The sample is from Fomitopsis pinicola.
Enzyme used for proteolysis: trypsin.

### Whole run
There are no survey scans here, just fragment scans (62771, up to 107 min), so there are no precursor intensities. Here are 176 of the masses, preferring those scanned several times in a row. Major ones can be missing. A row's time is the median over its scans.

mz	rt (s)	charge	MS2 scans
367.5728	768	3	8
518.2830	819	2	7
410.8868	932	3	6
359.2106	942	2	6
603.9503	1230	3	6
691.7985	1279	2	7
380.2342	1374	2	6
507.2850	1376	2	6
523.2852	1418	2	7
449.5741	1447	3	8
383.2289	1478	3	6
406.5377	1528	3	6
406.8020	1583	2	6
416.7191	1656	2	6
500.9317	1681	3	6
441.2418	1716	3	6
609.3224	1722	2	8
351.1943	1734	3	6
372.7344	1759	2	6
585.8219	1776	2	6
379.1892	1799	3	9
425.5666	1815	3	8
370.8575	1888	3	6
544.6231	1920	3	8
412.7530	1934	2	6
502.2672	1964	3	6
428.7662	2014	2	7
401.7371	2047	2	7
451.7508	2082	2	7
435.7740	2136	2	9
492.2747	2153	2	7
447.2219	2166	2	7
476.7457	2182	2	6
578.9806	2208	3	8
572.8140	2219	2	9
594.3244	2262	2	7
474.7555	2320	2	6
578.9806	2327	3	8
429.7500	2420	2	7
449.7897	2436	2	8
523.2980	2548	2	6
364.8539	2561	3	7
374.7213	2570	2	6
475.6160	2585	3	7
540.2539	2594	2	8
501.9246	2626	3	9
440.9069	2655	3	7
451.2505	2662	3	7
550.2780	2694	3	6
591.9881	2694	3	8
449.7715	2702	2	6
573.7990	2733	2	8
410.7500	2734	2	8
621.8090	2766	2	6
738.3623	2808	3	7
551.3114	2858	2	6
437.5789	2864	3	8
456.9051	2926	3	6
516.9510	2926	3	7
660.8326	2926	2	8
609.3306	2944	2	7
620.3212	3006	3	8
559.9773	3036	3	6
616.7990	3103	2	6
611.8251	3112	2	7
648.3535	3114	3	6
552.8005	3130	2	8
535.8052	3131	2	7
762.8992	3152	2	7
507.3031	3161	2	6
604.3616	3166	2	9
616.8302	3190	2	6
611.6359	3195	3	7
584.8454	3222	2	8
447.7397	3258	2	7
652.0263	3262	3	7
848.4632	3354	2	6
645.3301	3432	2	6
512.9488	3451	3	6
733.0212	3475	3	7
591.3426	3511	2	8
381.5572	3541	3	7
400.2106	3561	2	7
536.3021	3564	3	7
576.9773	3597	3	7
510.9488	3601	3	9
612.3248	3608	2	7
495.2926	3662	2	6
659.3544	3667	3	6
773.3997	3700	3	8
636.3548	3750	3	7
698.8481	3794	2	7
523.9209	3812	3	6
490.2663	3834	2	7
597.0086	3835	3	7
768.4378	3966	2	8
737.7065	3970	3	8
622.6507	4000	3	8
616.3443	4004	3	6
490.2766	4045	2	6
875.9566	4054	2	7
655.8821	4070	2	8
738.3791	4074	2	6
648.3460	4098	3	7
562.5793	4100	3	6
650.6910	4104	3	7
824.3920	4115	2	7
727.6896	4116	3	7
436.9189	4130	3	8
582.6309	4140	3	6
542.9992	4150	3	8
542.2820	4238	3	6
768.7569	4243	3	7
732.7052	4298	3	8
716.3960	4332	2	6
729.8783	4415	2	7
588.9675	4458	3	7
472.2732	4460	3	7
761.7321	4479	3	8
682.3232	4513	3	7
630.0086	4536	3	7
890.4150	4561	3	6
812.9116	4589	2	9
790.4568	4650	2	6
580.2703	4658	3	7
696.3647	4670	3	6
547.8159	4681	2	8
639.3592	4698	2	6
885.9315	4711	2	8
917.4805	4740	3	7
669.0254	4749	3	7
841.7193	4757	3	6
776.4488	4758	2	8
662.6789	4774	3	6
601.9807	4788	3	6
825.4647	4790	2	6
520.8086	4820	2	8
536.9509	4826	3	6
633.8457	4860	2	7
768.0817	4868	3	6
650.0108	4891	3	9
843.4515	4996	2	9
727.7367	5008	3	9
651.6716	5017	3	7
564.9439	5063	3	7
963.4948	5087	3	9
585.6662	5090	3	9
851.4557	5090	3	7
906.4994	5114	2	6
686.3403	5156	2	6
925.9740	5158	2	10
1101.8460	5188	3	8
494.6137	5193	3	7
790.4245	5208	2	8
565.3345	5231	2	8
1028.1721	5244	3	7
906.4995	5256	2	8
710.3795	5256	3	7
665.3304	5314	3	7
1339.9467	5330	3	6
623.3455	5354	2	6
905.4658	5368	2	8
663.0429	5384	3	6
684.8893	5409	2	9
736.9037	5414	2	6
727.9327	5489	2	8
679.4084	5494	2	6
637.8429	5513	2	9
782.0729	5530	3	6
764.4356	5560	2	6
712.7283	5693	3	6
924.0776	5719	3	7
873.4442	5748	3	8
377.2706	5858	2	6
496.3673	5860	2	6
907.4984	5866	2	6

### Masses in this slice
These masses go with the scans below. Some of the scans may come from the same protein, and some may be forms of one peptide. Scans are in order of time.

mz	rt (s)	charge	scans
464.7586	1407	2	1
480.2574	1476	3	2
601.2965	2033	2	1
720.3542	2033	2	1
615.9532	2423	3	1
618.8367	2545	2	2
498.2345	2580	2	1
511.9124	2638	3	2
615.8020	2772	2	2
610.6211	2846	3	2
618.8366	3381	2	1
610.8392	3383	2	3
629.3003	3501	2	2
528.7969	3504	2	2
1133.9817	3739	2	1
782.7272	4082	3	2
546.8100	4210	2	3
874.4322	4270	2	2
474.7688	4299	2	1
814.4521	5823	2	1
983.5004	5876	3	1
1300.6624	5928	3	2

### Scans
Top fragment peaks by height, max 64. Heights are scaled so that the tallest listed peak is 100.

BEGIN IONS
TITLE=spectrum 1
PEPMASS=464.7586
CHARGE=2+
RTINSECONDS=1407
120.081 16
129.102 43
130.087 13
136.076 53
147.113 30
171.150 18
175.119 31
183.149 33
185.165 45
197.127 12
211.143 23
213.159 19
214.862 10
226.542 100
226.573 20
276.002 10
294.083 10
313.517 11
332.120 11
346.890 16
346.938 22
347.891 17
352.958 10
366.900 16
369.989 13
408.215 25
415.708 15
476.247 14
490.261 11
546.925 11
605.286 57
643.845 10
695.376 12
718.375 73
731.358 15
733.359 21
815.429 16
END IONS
Peak annotations: 175.12 = y1; 183.15 = a2; 211.14 = b2; 408.22 = y7^2; 476.25 = y4; 605.29 = y5; 718.38 = y6; 815.43 = y7
Peptide call: IPIETAER (90%)
Source protein: SAC3/GANP/THP3 conserved domain-containing protein (FOMPIDRAFT_1062119, S8DVX3, Fomitopsis schrenkii)

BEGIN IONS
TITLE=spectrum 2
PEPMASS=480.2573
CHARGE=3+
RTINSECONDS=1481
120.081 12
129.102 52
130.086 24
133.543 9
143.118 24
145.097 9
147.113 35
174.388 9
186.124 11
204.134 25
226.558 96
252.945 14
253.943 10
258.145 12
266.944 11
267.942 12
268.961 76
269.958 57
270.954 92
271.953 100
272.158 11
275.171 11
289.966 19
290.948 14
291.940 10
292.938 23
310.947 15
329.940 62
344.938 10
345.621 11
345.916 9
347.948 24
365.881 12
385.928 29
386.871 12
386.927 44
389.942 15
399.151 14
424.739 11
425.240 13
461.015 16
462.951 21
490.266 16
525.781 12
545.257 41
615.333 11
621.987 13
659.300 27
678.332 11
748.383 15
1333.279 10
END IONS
Peak annotations: 129.10 = y1-H2O; 130.09 = y1-NH3; 147.11 = y1; 186.12 = y2-H2O; 204.13 = y2; 258.15 = y3-NH3; 275.17 = y3; 424.74 = b8^2; 490.27 = b9^2; 525.78 = b10^2; 678.33 = y7
Peptide call: HSRPGLLSMANAGK (90%)
Source protein: Peptidyl-prolyl cis-trans isomerase (FOMPIDRAFT_1013814, S8G408, Fomitopsis schrenkii)

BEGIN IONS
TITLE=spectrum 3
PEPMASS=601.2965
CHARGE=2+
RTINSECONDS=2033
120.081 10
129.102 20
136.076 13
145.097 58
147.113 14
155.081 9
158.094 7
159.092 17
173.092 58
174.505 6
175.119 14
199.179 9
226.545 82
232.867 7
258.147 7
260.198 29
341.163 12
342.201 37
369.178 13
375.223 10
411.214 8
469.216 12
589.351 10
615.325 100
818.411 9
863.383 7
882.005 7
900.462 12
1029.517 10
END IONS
Peak annotations: 129.10 = y1-H2O; 145.10 = a2; 147.11 = y1; 155.08 = b2-H2O; 159.09 = imm(W); 173.09 = b2; 258.15 = y2-NH3; 341.16 = internal PGW; 469.22 = internal PGWQ; 615.33 = y5; 900.46 = y8; 1029.52 = y9
Peptide call: TAEEGVPGWQK (90%)
Source protein: Chitin synthase (FOMPIDRAFT_160195, S8FQT8, Fomitopsis schrenkii)

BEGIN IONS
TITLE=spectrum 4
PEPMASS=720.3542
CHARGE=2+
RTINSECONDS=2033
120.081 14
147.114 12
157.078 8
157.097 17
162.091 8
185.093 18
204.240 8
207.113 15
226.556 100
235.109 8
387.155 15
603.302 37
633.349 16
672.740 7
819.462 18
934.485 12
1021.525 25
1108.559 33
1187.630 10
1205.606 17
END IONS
Peak annotations: 120.08 = imm(F); 147.11 = y1; 157.10 = internal SP-CO; 185.09 = internal SP; 207.11 = a2; 235.11 = b2; 387.16 = internal PSSD; 603.30 = y12^2; 633.35 = y6; 819.46 = y8; 934.49 = y9; 1021.53 = y10; 1108.56 = y11; 1205.61 = y12
Peptide call: FSPSSDVSGQTSLK (99%)
Source protein: Translation machinery-associated protein 20 (DAEQUDRAFT_303364, A0A165Q6I4, Daedalea quercina)

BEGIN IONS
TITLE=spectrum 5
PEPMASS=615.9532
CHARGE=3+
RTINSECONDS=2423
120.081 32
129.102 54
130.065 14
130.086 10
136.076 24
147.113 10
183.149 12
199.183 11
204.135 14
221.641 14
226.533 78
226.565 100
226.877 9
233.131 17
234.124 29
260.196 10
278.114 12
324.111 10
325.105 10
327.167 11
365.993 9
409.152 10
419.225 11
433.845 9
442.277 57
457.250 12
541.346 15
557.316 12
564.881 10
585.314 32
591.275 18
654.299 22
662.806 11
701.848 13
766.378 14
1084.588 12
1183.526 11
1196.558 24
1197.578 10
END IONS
Peak annotations: 120.08 = imm(F); 129.10 = y1-H2O; 130.09 = y1-NH3; 147.11 = y1; 204.14 = y2; 234.12 = a2; 409.15 = b3; 419.23 = y5; 591.28 = y7; 654.30 = y14-NH3^2; 662.81 = y14^2; 1196.56 = y13
Peptide call: NFM(+15.99)IQGGDFTKGDGTGGK (90%)
Source protein: Peptidyl-prolyl cis-trans isomerase (FOMPIDRAFT_1013814, S8G408, Fomitopsis schrenkii)

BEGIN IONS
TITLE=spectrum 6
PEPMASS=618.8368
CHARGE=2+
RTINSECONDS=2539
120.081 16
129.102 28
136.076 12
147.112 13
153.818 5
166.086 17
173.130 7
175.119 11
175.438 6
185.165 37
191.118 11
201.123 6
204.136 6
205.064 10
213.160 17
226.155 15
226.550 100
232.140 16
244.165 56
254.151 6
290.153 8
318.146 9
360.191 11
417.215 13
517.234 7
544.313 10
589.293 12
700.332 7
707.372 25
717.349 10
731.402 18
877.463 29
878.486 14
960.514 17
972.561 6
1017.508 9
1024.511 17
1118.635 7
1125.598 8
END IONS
Peak annotations: 129.10 = y1-H2O; 136.08 = imm(Y); 147.11 = y1; 185.17 = a2; 213.16 = b2; 226.16 = y2-H2O; 244.17 = y2; 318.15 = internal M(+15.99)GL; 360.19 = b3; 417.22 = b4; 544.31 = y6; 707.37 = y7; 877.46 = y9; 960.51 = y10-CH4SO; 1024.51 = y10
Peptide call: IVM(+15.99)GLYGGSVPK (99%)
Source protein: Peptidyl-prolyl cis-trans isomerase (FOMPIDRAFT_1013814, S8G408, Fomitopsis schrenkii)

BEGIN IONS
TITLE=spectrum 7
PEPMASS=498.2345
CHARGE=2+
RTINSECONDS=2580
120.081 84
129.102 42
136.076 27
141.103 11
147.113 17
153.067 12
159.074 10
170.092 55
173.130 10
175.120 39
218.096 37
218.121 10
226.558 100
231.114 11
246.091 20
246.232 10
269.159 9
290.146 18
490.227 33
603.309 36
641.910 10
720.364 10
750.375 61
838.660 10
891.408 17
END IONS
Peak annotations: 120.08 = imm(F); 175.12 = y1; 218.10 = a2; 246.09 = b2; 290.15 = y2; 490.23 = y4; 603.31 = y5; 750.38 = y6
Peptide call: NMFLAEDR (99%)
Source protein: Chitin synthase (FOMPIDRAFT_160195, S8FQT8, Fomitopsis schrenkii)

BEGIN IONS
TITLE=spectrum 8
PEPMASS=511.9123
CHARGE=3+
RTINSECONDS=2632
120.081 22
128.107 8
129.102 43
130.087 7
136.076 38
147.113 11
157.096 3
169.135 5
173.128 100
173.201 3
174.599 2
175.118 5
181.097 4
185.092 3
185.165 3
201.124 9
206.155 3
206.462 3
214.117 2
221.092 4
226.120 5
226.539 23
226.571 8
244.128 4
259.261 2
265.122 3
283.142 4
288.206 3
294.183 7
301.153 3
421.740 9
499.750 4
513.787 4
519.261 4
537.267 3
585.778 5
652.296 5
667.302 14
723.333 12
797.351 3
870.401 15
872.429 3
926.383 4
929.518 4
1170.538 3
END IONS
Peak annotations: 120.08 = imm(F); 129.10 = y1-H2O; 130.09 = y1-NH3; 136.08 = imm(Y); 147.11 = y1; 173.13 = a2; 201.12 = b2; 221.09 = internal YG; 244.13 = internal DK; 294.18 = y2; 301.15 = internal GDK; 499.75 = y8^2; 519.26 = y4-H2O; 537.27 = y4; 585.78 = y10^2; 652.30 = y5; 667.30 = y11^2; 723.33 = y6; 870.40 = y7; 1170.54 = y10
Peptide call: SIYGDKFADENFK (99%)
Source protein: Peptidyl-prolyl cis-trans isomerase (FOMPIDRAFT_1013814, S8G408, Fomitopsis schrenkii)

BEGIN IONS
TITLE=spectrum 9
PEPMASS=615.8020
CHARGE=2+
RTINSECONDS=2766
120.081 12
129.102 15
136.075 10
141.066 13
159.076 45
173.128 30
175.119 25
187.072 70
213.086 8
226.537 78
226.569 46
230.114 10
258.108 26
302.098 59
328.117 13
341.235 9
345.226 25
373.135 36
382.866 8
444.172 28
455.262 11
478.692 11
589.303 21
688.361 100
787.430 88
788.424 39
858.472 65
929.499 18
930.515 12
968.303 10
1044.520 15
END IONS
Peak annotations: 159.08 = a2; 175.12 = y1; 187.07 = b2; 258.11 = internal ADA; 302.10 = b3; 345.23 = y3; 373.14 = b4; 444.17 = b5; 688.36 = y6; 787.43 = y7; 858.47 = y8; 929.50 = y9
Peptide call: DADAAVVEDVAR (99%)
Source protein: Chitin synthase (FOMPIDRAFT_160195, S8FQT8, Fomitopsis schrenkii)

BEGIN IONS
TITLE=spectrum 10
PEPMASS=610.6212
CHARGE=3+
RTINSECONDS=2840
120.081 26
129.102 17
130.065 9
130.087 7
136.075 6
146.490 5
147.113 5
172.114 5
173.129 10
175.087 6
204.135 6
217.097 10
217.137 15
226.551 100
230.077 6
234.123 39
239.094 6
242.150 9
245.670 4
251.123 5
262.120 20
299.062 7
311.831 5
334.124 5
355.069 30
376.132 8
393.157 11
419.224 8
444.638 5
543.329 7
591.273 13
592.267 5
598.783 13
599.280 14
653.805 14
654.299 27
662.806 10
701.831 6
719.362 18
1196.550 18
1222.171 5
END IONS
Against scan 5, this peptide measures about 16.00 Da lighter. Shared peaks include scan 5's y1, y2, y5, y7, y13 and y14^2. Moved by the same mass: that scan's b3 to 393.16.
Peak annotations: 120.08 = imm(F); 129.10 = y1-H2O; 130.09 = y1-NH3; 147.11 = y1; 204.14 = y2; 230.08 = internal GGD; 234.12 = a2; 242.15 = internal IQ; 262.12 = b2; 376.13 = b3-NH3; 393.16 = b3; 419.22 = y5; 591.27 = y7; 598.78 = y13^2; 599.28 = y13^2 13C; 653.81 = y14-H2O^2; 654.30 = y14-NH3^2; 662.81 = y14^2; 719.36 = y8; 1196.55 = y13
Peptide call: NFMIQGGDFTKGDGTGGK (99%)
Source protein: Peptidyl-prolyl cis-trans isomerase (FOMPIDRAFT_1013814, S8G408, Fomitopsis schrenkii)

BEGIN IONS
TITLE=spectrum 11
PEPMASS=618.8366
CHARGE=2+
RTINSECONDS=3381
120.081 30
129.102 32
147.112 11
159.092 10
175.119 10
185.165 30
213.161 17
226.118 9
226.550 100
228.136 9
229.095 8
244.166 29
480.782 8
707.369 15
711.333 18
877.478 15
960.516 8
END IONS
The same precursor as scan 6, but 14 min later. Recurring here: that scan's b2, y1, y2, y7 and y9.
Peak annotations: 129.10 = y1-H2O; 147.11 = y1; 185.17 = a2; 213.16 = b2; 244.17 = y2; 707.37 = y7; 877.48 = y9; 960.52 = y10-CH4SO
Peptide call: IVM(+15.99)GLYGGSVPK (90%)
Source protein: Peptidyl-prolyl cis-trans isomerase (FOMPIDRAFT_1013814, S8G408, Fomitopsis schrenkii)

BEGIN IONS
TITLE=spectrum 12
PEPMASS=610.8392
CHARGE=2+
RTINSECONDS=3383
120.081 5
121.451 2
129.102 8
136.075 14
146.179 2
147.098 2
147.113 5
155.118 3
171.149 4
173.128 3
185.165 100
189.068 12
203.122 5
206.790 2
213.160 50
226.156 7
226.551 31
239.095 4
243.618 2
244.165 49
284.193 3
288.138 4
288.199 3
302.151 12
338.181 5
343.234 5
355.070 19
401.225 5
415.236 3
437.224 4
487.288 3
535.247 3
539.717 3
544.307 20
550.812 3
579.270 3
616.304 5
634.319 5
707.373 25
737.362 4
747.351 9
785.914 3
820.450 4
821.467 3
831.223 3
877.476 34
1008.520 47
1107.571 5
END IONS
Relative to scan 11, this peptide measures about 15.99 Da lighter. Recurring here: scan 11's b2, y1, y2, y7 and y9.
Peak annotations: 129.10 = y1-H2O; 136.08 = imm(Y); 147.11 = y1; 185.17 = a2; 189.07 = internal MG; 213.16 = b2; 226.16 = y2-H2O; 244.17 = y2; 288.14 = internal VMG; 302.15 = internal MGL; 343.23 = y3; 401.23 = b4; 487.29 = y5; 544.31 = y6; 707.37 = y7; 820.45 = y8; 877.48 = y9; 1008.52 = y10
Peptide call: IVMGLYGGSVPK (99%)
Source protein: Peptidyl-prolyl cis-trans isomerase (FOMPIDRAFT_1013814, S8G408, Fomitopsis schrenkii)

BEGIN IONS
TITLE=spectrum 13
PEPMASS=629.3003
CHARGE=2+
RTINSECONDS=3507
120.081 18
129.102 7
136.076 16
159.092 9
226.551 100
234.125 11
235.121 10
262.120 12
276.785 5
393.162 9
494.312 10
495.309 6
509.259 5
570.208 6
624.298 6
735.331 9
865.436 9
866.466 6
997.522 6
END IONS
Compared with scan 10, this peptide measures about 572.26 Da lighter. The peaks in common include that scan's b2 and b3. Shifted by that mass: that scan's y13 to 624.30 (y6 here).
Peak annotations: 120.08 = imm(F); 129.10 = y1-H2O; 234.13 = a2; 262.12 = b2; 393.16 = b3; 624.30 = y6; 735.33 = y7-NH3; 865.44 = y8
Peptide call: NFMIQGGDFTK (90%)
Source protein: Peptidyl-prolyl cis-trans isomerase (FOMPIDRAFT_1013814, S8G408, Fomitopsis schrenkii)

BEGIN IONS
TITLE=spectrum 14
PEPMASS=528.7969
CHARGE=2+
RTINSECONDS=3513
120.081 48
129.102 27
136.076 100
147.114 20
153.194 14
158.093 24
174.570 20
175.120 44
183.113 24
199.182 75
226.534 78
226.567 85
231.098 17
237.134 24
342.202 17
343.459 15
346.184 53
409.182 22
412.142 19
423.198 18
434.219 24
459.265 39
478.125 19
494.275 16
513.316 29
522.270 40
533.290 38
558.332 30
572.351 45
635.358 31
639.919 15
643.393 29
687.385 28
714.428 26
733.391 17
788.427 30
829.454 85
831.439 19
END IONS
Peak annotations: no assignments
Peptide call: no reliable match
A peptide near this m/z would explain some peaks: LLDAAGAVLGR (2+, m/z 528.31): 175.12 = y1; 342.20 = b3; 572.35 = y6; 643.39 = y7; 714.43 = y8; 829.45 = y9

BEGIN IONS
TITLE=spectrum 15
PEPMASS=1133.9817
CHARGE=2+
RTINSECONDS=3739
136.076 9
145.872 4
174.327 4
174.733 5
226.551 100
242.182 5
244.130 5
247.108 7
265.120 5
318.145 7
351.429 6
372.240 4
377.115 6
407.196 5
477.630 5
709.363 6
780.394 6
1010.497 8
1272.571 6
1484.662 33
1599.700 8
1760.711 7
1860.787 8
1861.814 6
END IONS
Peak annotations: 136.08 = imm(Y); 244.13 = internal TAA; 247.11 = b2-H2O; 265.12 = b2; 318.15 = b3-H2O; 377.12 = internal TC(+57.02)D; 407.20 = b4; 709.36 = y6; 780.39 = y7; 1010.50 = y9; 1272.57 = y11; 1484.66 = y13; 1599.70 = y14; 1860.79 = y16
Peptide call: YTAATC(+57.02)DPDDFTEANGYSLR (90%)
Source protein: Chitin synthase (FOMPIDRAFT_160195, S8FQT8, Fomitopsis schrenkii)

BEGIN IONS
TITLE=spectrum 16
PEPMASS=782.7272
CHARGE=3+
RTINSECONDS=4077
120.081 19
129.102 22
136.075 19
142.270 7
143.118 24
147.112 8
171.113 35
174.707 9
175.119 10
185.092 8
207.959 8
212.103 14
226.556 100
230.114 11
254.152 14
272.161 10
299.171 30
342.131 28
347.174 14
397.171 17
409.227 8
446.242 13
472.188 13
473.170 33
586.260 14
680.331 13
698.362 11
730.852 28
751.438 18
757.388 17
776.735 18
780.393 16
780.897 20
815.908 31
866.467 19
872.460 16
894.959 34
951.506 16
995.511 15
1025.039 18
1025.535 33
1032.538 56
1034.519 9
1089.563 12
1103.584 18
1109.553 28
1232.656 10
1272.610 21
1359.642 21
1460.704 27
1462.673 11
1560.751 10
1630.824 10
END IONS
Peak annotations: 136.08 = imm(Y); 143.12 = internal AV-CO; 171.11 = internal AV; 175.12 = y1; 212.10 = b2-H2O; 230.11 = b2; 254.15 = internal AVT-H2O; 272.16 = internal AVT; 342.13 = b3-NH3; 409.23 = y3; 472.19 = b4-H2O; 473.17 = b4-NH3; 586.26 = b5-NH3; 680.33 = y11^2; 698.36 = b6-H2O; 730.85 = y12^2; 751.44 = y6; 776.74 = prec-H2O^3; 780.39 = y13^2; 780.90 = y13^2 13C; 815.91 = y14^2; 866.47 = y7; 872.46 = y15^2; 995.51 = y8; 1109.55 = y9; 1272.61 = y10; 1359.64 = y11; 1460.70 = y12; 1462.67 = b13-H2O; 1630.82 = y14
Peptide call: QTEMLIAVTSYNEDKTLYAR (99%)
Source protein: Chitin synthase (FOMPIDRAFT_160195, S8FQT8, Fomitopsis schrenkii)

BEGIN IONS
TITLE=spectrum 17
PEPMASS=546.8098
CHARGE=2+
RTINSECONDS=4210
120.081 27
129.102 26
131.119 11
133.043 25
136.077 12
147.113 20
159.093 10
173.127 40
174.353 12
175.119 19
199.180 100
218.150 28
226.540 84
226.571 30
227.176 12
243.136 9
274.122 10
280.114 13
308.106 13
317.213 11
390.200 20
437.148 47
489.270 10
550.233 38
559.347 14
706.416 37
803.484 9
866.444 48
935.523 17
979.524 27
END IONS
Peak annotations: 120.08 = imm(F); 129.10 = y1-H2O; 133.04 = imm(C(cam)); 147.11 = y1; 199.18 = a2; 218.15 = y2; 227.18 = b2; 243.14 = internal EL; 274.12 = internal LC(+57.02); 280.11 = internal C(+57.02)F-CO; 308.11 = internal C(+57.02)F; 390.20 = internal FEL; 437.15 = internal C(+57.02)FE; 489.27 = internal FELV; 550.23 = internal LC(+57.02)FE; 559.35 = y5; 706.42 = y6; 866.44 = y7; 979.52 = y8
Peptide call: ILC(+57.02)FELVAK (99%)
Source protein: Chitin synthase (FOMPIDRAFT_160195, S8FQT8, Fomitopsis schrenkii)

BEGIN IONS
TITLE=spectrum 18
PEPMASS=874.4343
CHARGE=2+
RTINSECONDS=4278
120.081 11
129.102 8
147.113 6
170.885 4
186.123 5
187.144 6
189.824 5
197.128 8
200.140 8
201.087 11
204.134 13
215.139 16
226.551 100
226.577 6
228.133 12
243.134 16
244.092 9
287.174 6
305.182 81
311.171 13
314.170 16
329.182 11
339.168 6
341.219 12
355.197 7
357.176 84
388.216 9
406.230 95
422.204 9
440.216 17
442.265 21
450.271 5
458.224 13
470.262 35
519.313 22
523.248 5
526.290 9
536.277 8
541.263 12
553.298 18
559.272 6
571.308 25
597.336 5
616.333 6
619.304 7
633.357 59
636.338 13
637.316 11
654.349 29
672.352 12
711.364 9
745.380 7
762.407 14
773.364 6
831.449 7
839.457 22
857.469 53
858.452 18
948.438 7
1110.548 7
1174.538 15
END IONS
Peak annotations: 120.08 = imm(F); 129.10 = y1-H2O; 147.11 = y1; 201.09 = b2; 314.17 = b3; 341.22 = y3; 948.44 = y8; 1110.55 = y10-CH4SO; 1174.54 = y10
Peptide call: AELFLPEEYPM(+15.99)APPK (90%)
Source protein: E2 ubiquitin-conjugating enzyme (FOMPIDRAFT_83057, S8F624, Fomitopsis schrenkii)

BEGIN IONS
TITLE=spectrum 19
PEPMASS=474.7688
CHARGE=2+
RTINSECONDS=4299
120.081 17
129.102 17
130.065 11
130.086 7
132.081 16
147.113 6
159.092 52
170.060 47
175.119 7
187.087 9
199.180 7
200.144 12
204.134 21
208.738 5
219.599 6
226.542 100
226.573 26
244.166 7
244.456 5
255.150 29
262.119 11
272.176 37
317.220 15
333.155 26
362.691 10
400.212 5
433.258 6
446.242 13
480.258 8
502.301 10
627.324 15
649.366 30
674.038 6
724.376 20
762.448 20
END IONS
Peak annotations: 120.08 = imm(F); 129.10 = y1-H2O; 130.09 = y1-NH3; 147.11 = y1; 159.09 = imm(W); 204.13 = y2; 272.18 = a2; 317.22 = y3; 333.16 = internal FNA; 446.24 = internal LFNA; 502.30 = y5; 649.37 = y6; 762.45 = y7
Peptide call: WLFNAIGK (99%)
Source protein: Chitin synthase (FOMPIDRAFT_160195, S8FQT8, Fomitopsis schrenkii)

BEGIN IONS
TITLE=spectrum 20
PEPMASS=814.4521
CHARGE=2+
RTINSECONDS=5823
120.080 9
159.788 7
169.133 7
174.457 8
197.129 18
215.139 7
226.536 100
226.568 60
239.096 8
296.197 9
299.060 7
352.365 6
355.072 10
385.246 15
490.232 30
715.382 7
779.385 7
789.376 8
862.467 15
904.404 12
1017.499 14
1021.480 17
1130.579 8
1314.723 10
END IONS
Peak annotations: 197.13 = b2-H2O; 215.14 = b2; 296.20 = b3-H2O; 385.25 = b4; 490.23 = y4; 789.38 = y7; 904.40 = y8; 1017.50 = y9; 1130.58 = y10; 1314.72 = y12
Peptide call: ITVALIIDGLEPMDK (99%)
Source protein: Chitin synthase (FOMPIDRAFT_160195, S8FQT8, Fomitopsis schrenkii)

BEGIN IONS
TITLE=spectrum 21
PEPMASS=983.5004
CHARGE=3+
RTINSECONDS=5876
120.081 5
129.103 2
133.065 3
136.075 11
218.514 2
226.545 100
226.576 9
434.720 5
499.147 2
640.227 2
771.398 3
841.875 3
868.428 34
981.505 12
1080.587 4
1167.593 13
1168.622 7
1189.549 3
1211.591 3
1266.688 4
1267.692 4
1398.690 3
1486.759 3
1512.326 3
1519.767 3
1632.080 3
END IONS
Peak annotations: 120.08 = imm(F); 136.08 = imm(Y); 434.72 = y8^2; 868.43 = y8; 981.51 = y9; 1080.59 = y10; 1167.59 = y11; 1211.59 = b11-NH3; 1266.69 = y12; 1267.69 = y12 13C; 1486.76 = y14; 1519.77 = b14
Peptide call: MSNILDKPLESSFGYVSVLPGAFSAYR (90%)
Source protein: Chitin synthase (FOMPIDRAFT_160195, S8FQT8, Fomitopsis schrenkii)

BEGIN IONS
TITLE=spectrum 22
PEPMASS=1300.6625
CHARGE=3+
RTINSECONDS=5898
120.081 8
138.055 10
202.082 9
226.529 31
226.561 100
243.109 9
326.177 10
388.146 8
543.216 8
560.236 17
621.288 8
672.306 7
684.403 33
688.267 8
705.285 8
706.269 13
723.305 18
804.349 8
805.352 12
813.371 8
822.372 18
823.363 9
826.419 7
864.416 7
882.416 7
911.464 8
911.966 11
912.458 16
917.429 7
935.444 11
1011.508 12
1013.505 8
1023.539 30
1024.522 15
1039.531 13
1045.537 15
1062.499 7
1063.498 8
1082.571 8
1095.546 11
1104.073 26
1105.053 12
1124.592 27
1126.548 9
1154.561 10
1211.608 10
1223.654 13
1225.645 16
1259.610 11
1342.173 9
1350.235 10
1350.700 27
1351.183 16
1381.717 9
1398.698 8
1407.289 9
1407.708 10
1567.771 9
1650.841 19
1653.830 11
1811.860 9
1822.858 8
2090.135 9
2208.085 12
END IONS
Peak annotations: 684.40 = y6; 813.37 = b7; 1011.51 = b9; 1124.59 = b10; 1223.65 = b11; 1650.84 = y15
Peptide call: SDRPLEDVVIVEC(+57.02)GELPIDLPVDEQGNQVPLRGEL (60%); alternatively another sequence or form (40%)
Source protein: Peptidyl-prolyl cis-trans isomerase (FOMPIDRAFT_1013814, S8G408, Fomitopsis schrenkii), if the peptide is right

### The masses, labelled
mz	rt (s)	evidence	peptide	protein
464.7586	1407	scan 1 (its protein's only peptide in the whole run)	IPIETAER	SAC3/GANP/THP3 conserved domain-containing protein (S8DVX3) (rests on one peptide)
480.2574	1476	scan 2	HSRPGLLSMANAGK	Peptidyl-prolyl cis-trans isomerase (S8G408)
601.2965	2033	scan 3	TAEEGVPGWQK	Chitin synthase (S8FQT8)
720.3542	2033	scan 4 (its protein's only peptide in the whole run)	FSPSSDVSGQTSLK	Translation machinery-associated protein 20 (A0A165Q6I4) (rests on one peptide)
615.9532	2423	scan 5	NFM(+15.99)IQGGDFTKGDGTGGK	Peptidyl-prolyl cis-trans isomerase (S8G408)
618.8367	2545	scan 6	IVM(+15.99)GLYGGSVPK	Peptidyl-prolyl cis-trans isomerase (S8G408)
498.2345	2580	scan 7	NMFLAEDR	Chitin synthase (S8FQT8)
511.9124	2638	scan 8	SIYGDKFADENFK	Peptidyl-prolyl cis-trans isomerase (S8G408)
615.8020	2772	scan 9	DADAAVVEDVAR	Chitin synthase (S8FQT8)
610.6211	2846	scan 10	NFMIQGGDFTKGDGTGGK	Peptidyl-prolyl cis-trans isomerase (S8G408)
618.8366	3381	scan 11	IVM(+15.99)GLYGGSVPK	Peptidyl-prolyl cis-trans isomerase (S8G408)
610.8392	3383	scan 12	IVMGLYGGSVPK	Peptidyl-prolyl cis-trans isomerase (S8G408)
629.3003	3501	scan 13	NFMIQGGDFTK	Peptidyl-prolyl cis-trans isomerase (S8G408)
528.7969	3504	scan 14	no label	-
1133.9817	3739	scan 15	YTAATC(+57.02)DPDDFTEANGYSLR	Chitin synthase (S8FQT8)
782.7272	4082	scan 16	QTEMLIAVTSYNEDKTLYAR	Chitin synthase (S8FQT8)
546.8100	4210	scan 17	ILC(+57.02)FELVAK	Chitin synthase (S8FQT8)
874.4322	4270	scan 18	AELFLPEEYPM(+15.99)APPK	E2 ubiquitin-conjugating enzyme (S8F624)
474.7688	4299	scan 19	WLFNAIGK	Chitin synthase (S8FQT8)
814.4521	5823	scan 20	ITVALIIDGLEPMDK	Chitin synthase (S8FQT8)
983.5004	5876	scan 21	MSNILDKPLESSFGYVSVLPGAFSAYR	Chitin synthase (S8FQT8)
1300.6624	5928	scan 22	SDRPLEDVVIVEC(+57.02)GELPIDLPVDEQGNQVPLRGEL (uncertain)	Peptidyl-prolyl cis-trans isomerase (S8G408), if the peptide is right

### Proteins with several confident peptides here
- Scans 2, 5, 6, 8, 10, 11, 12 and 13: 5 peptides of Peptidyl-prolyl cis-trans isomerase (FOMPIDRAFT_1013814, S8G408, Fomitopsis schrenkii). These scans cover residues 51-62, 98-128 and 131-144 of its 223 residues. Scan 22 may belong here too.
- Scans 3, 7, 9, 15, 16, 17, 19, 20 and 21: 9 peptides of Chitin synthase (FOMPIDRAFT_160195, S8FQT8, Fomitopsis schrenkii). These scans cover residues 162-181, 188-207, 231-256, 334-341, 406-432, 469-485 and 758-769 of its 886 residues.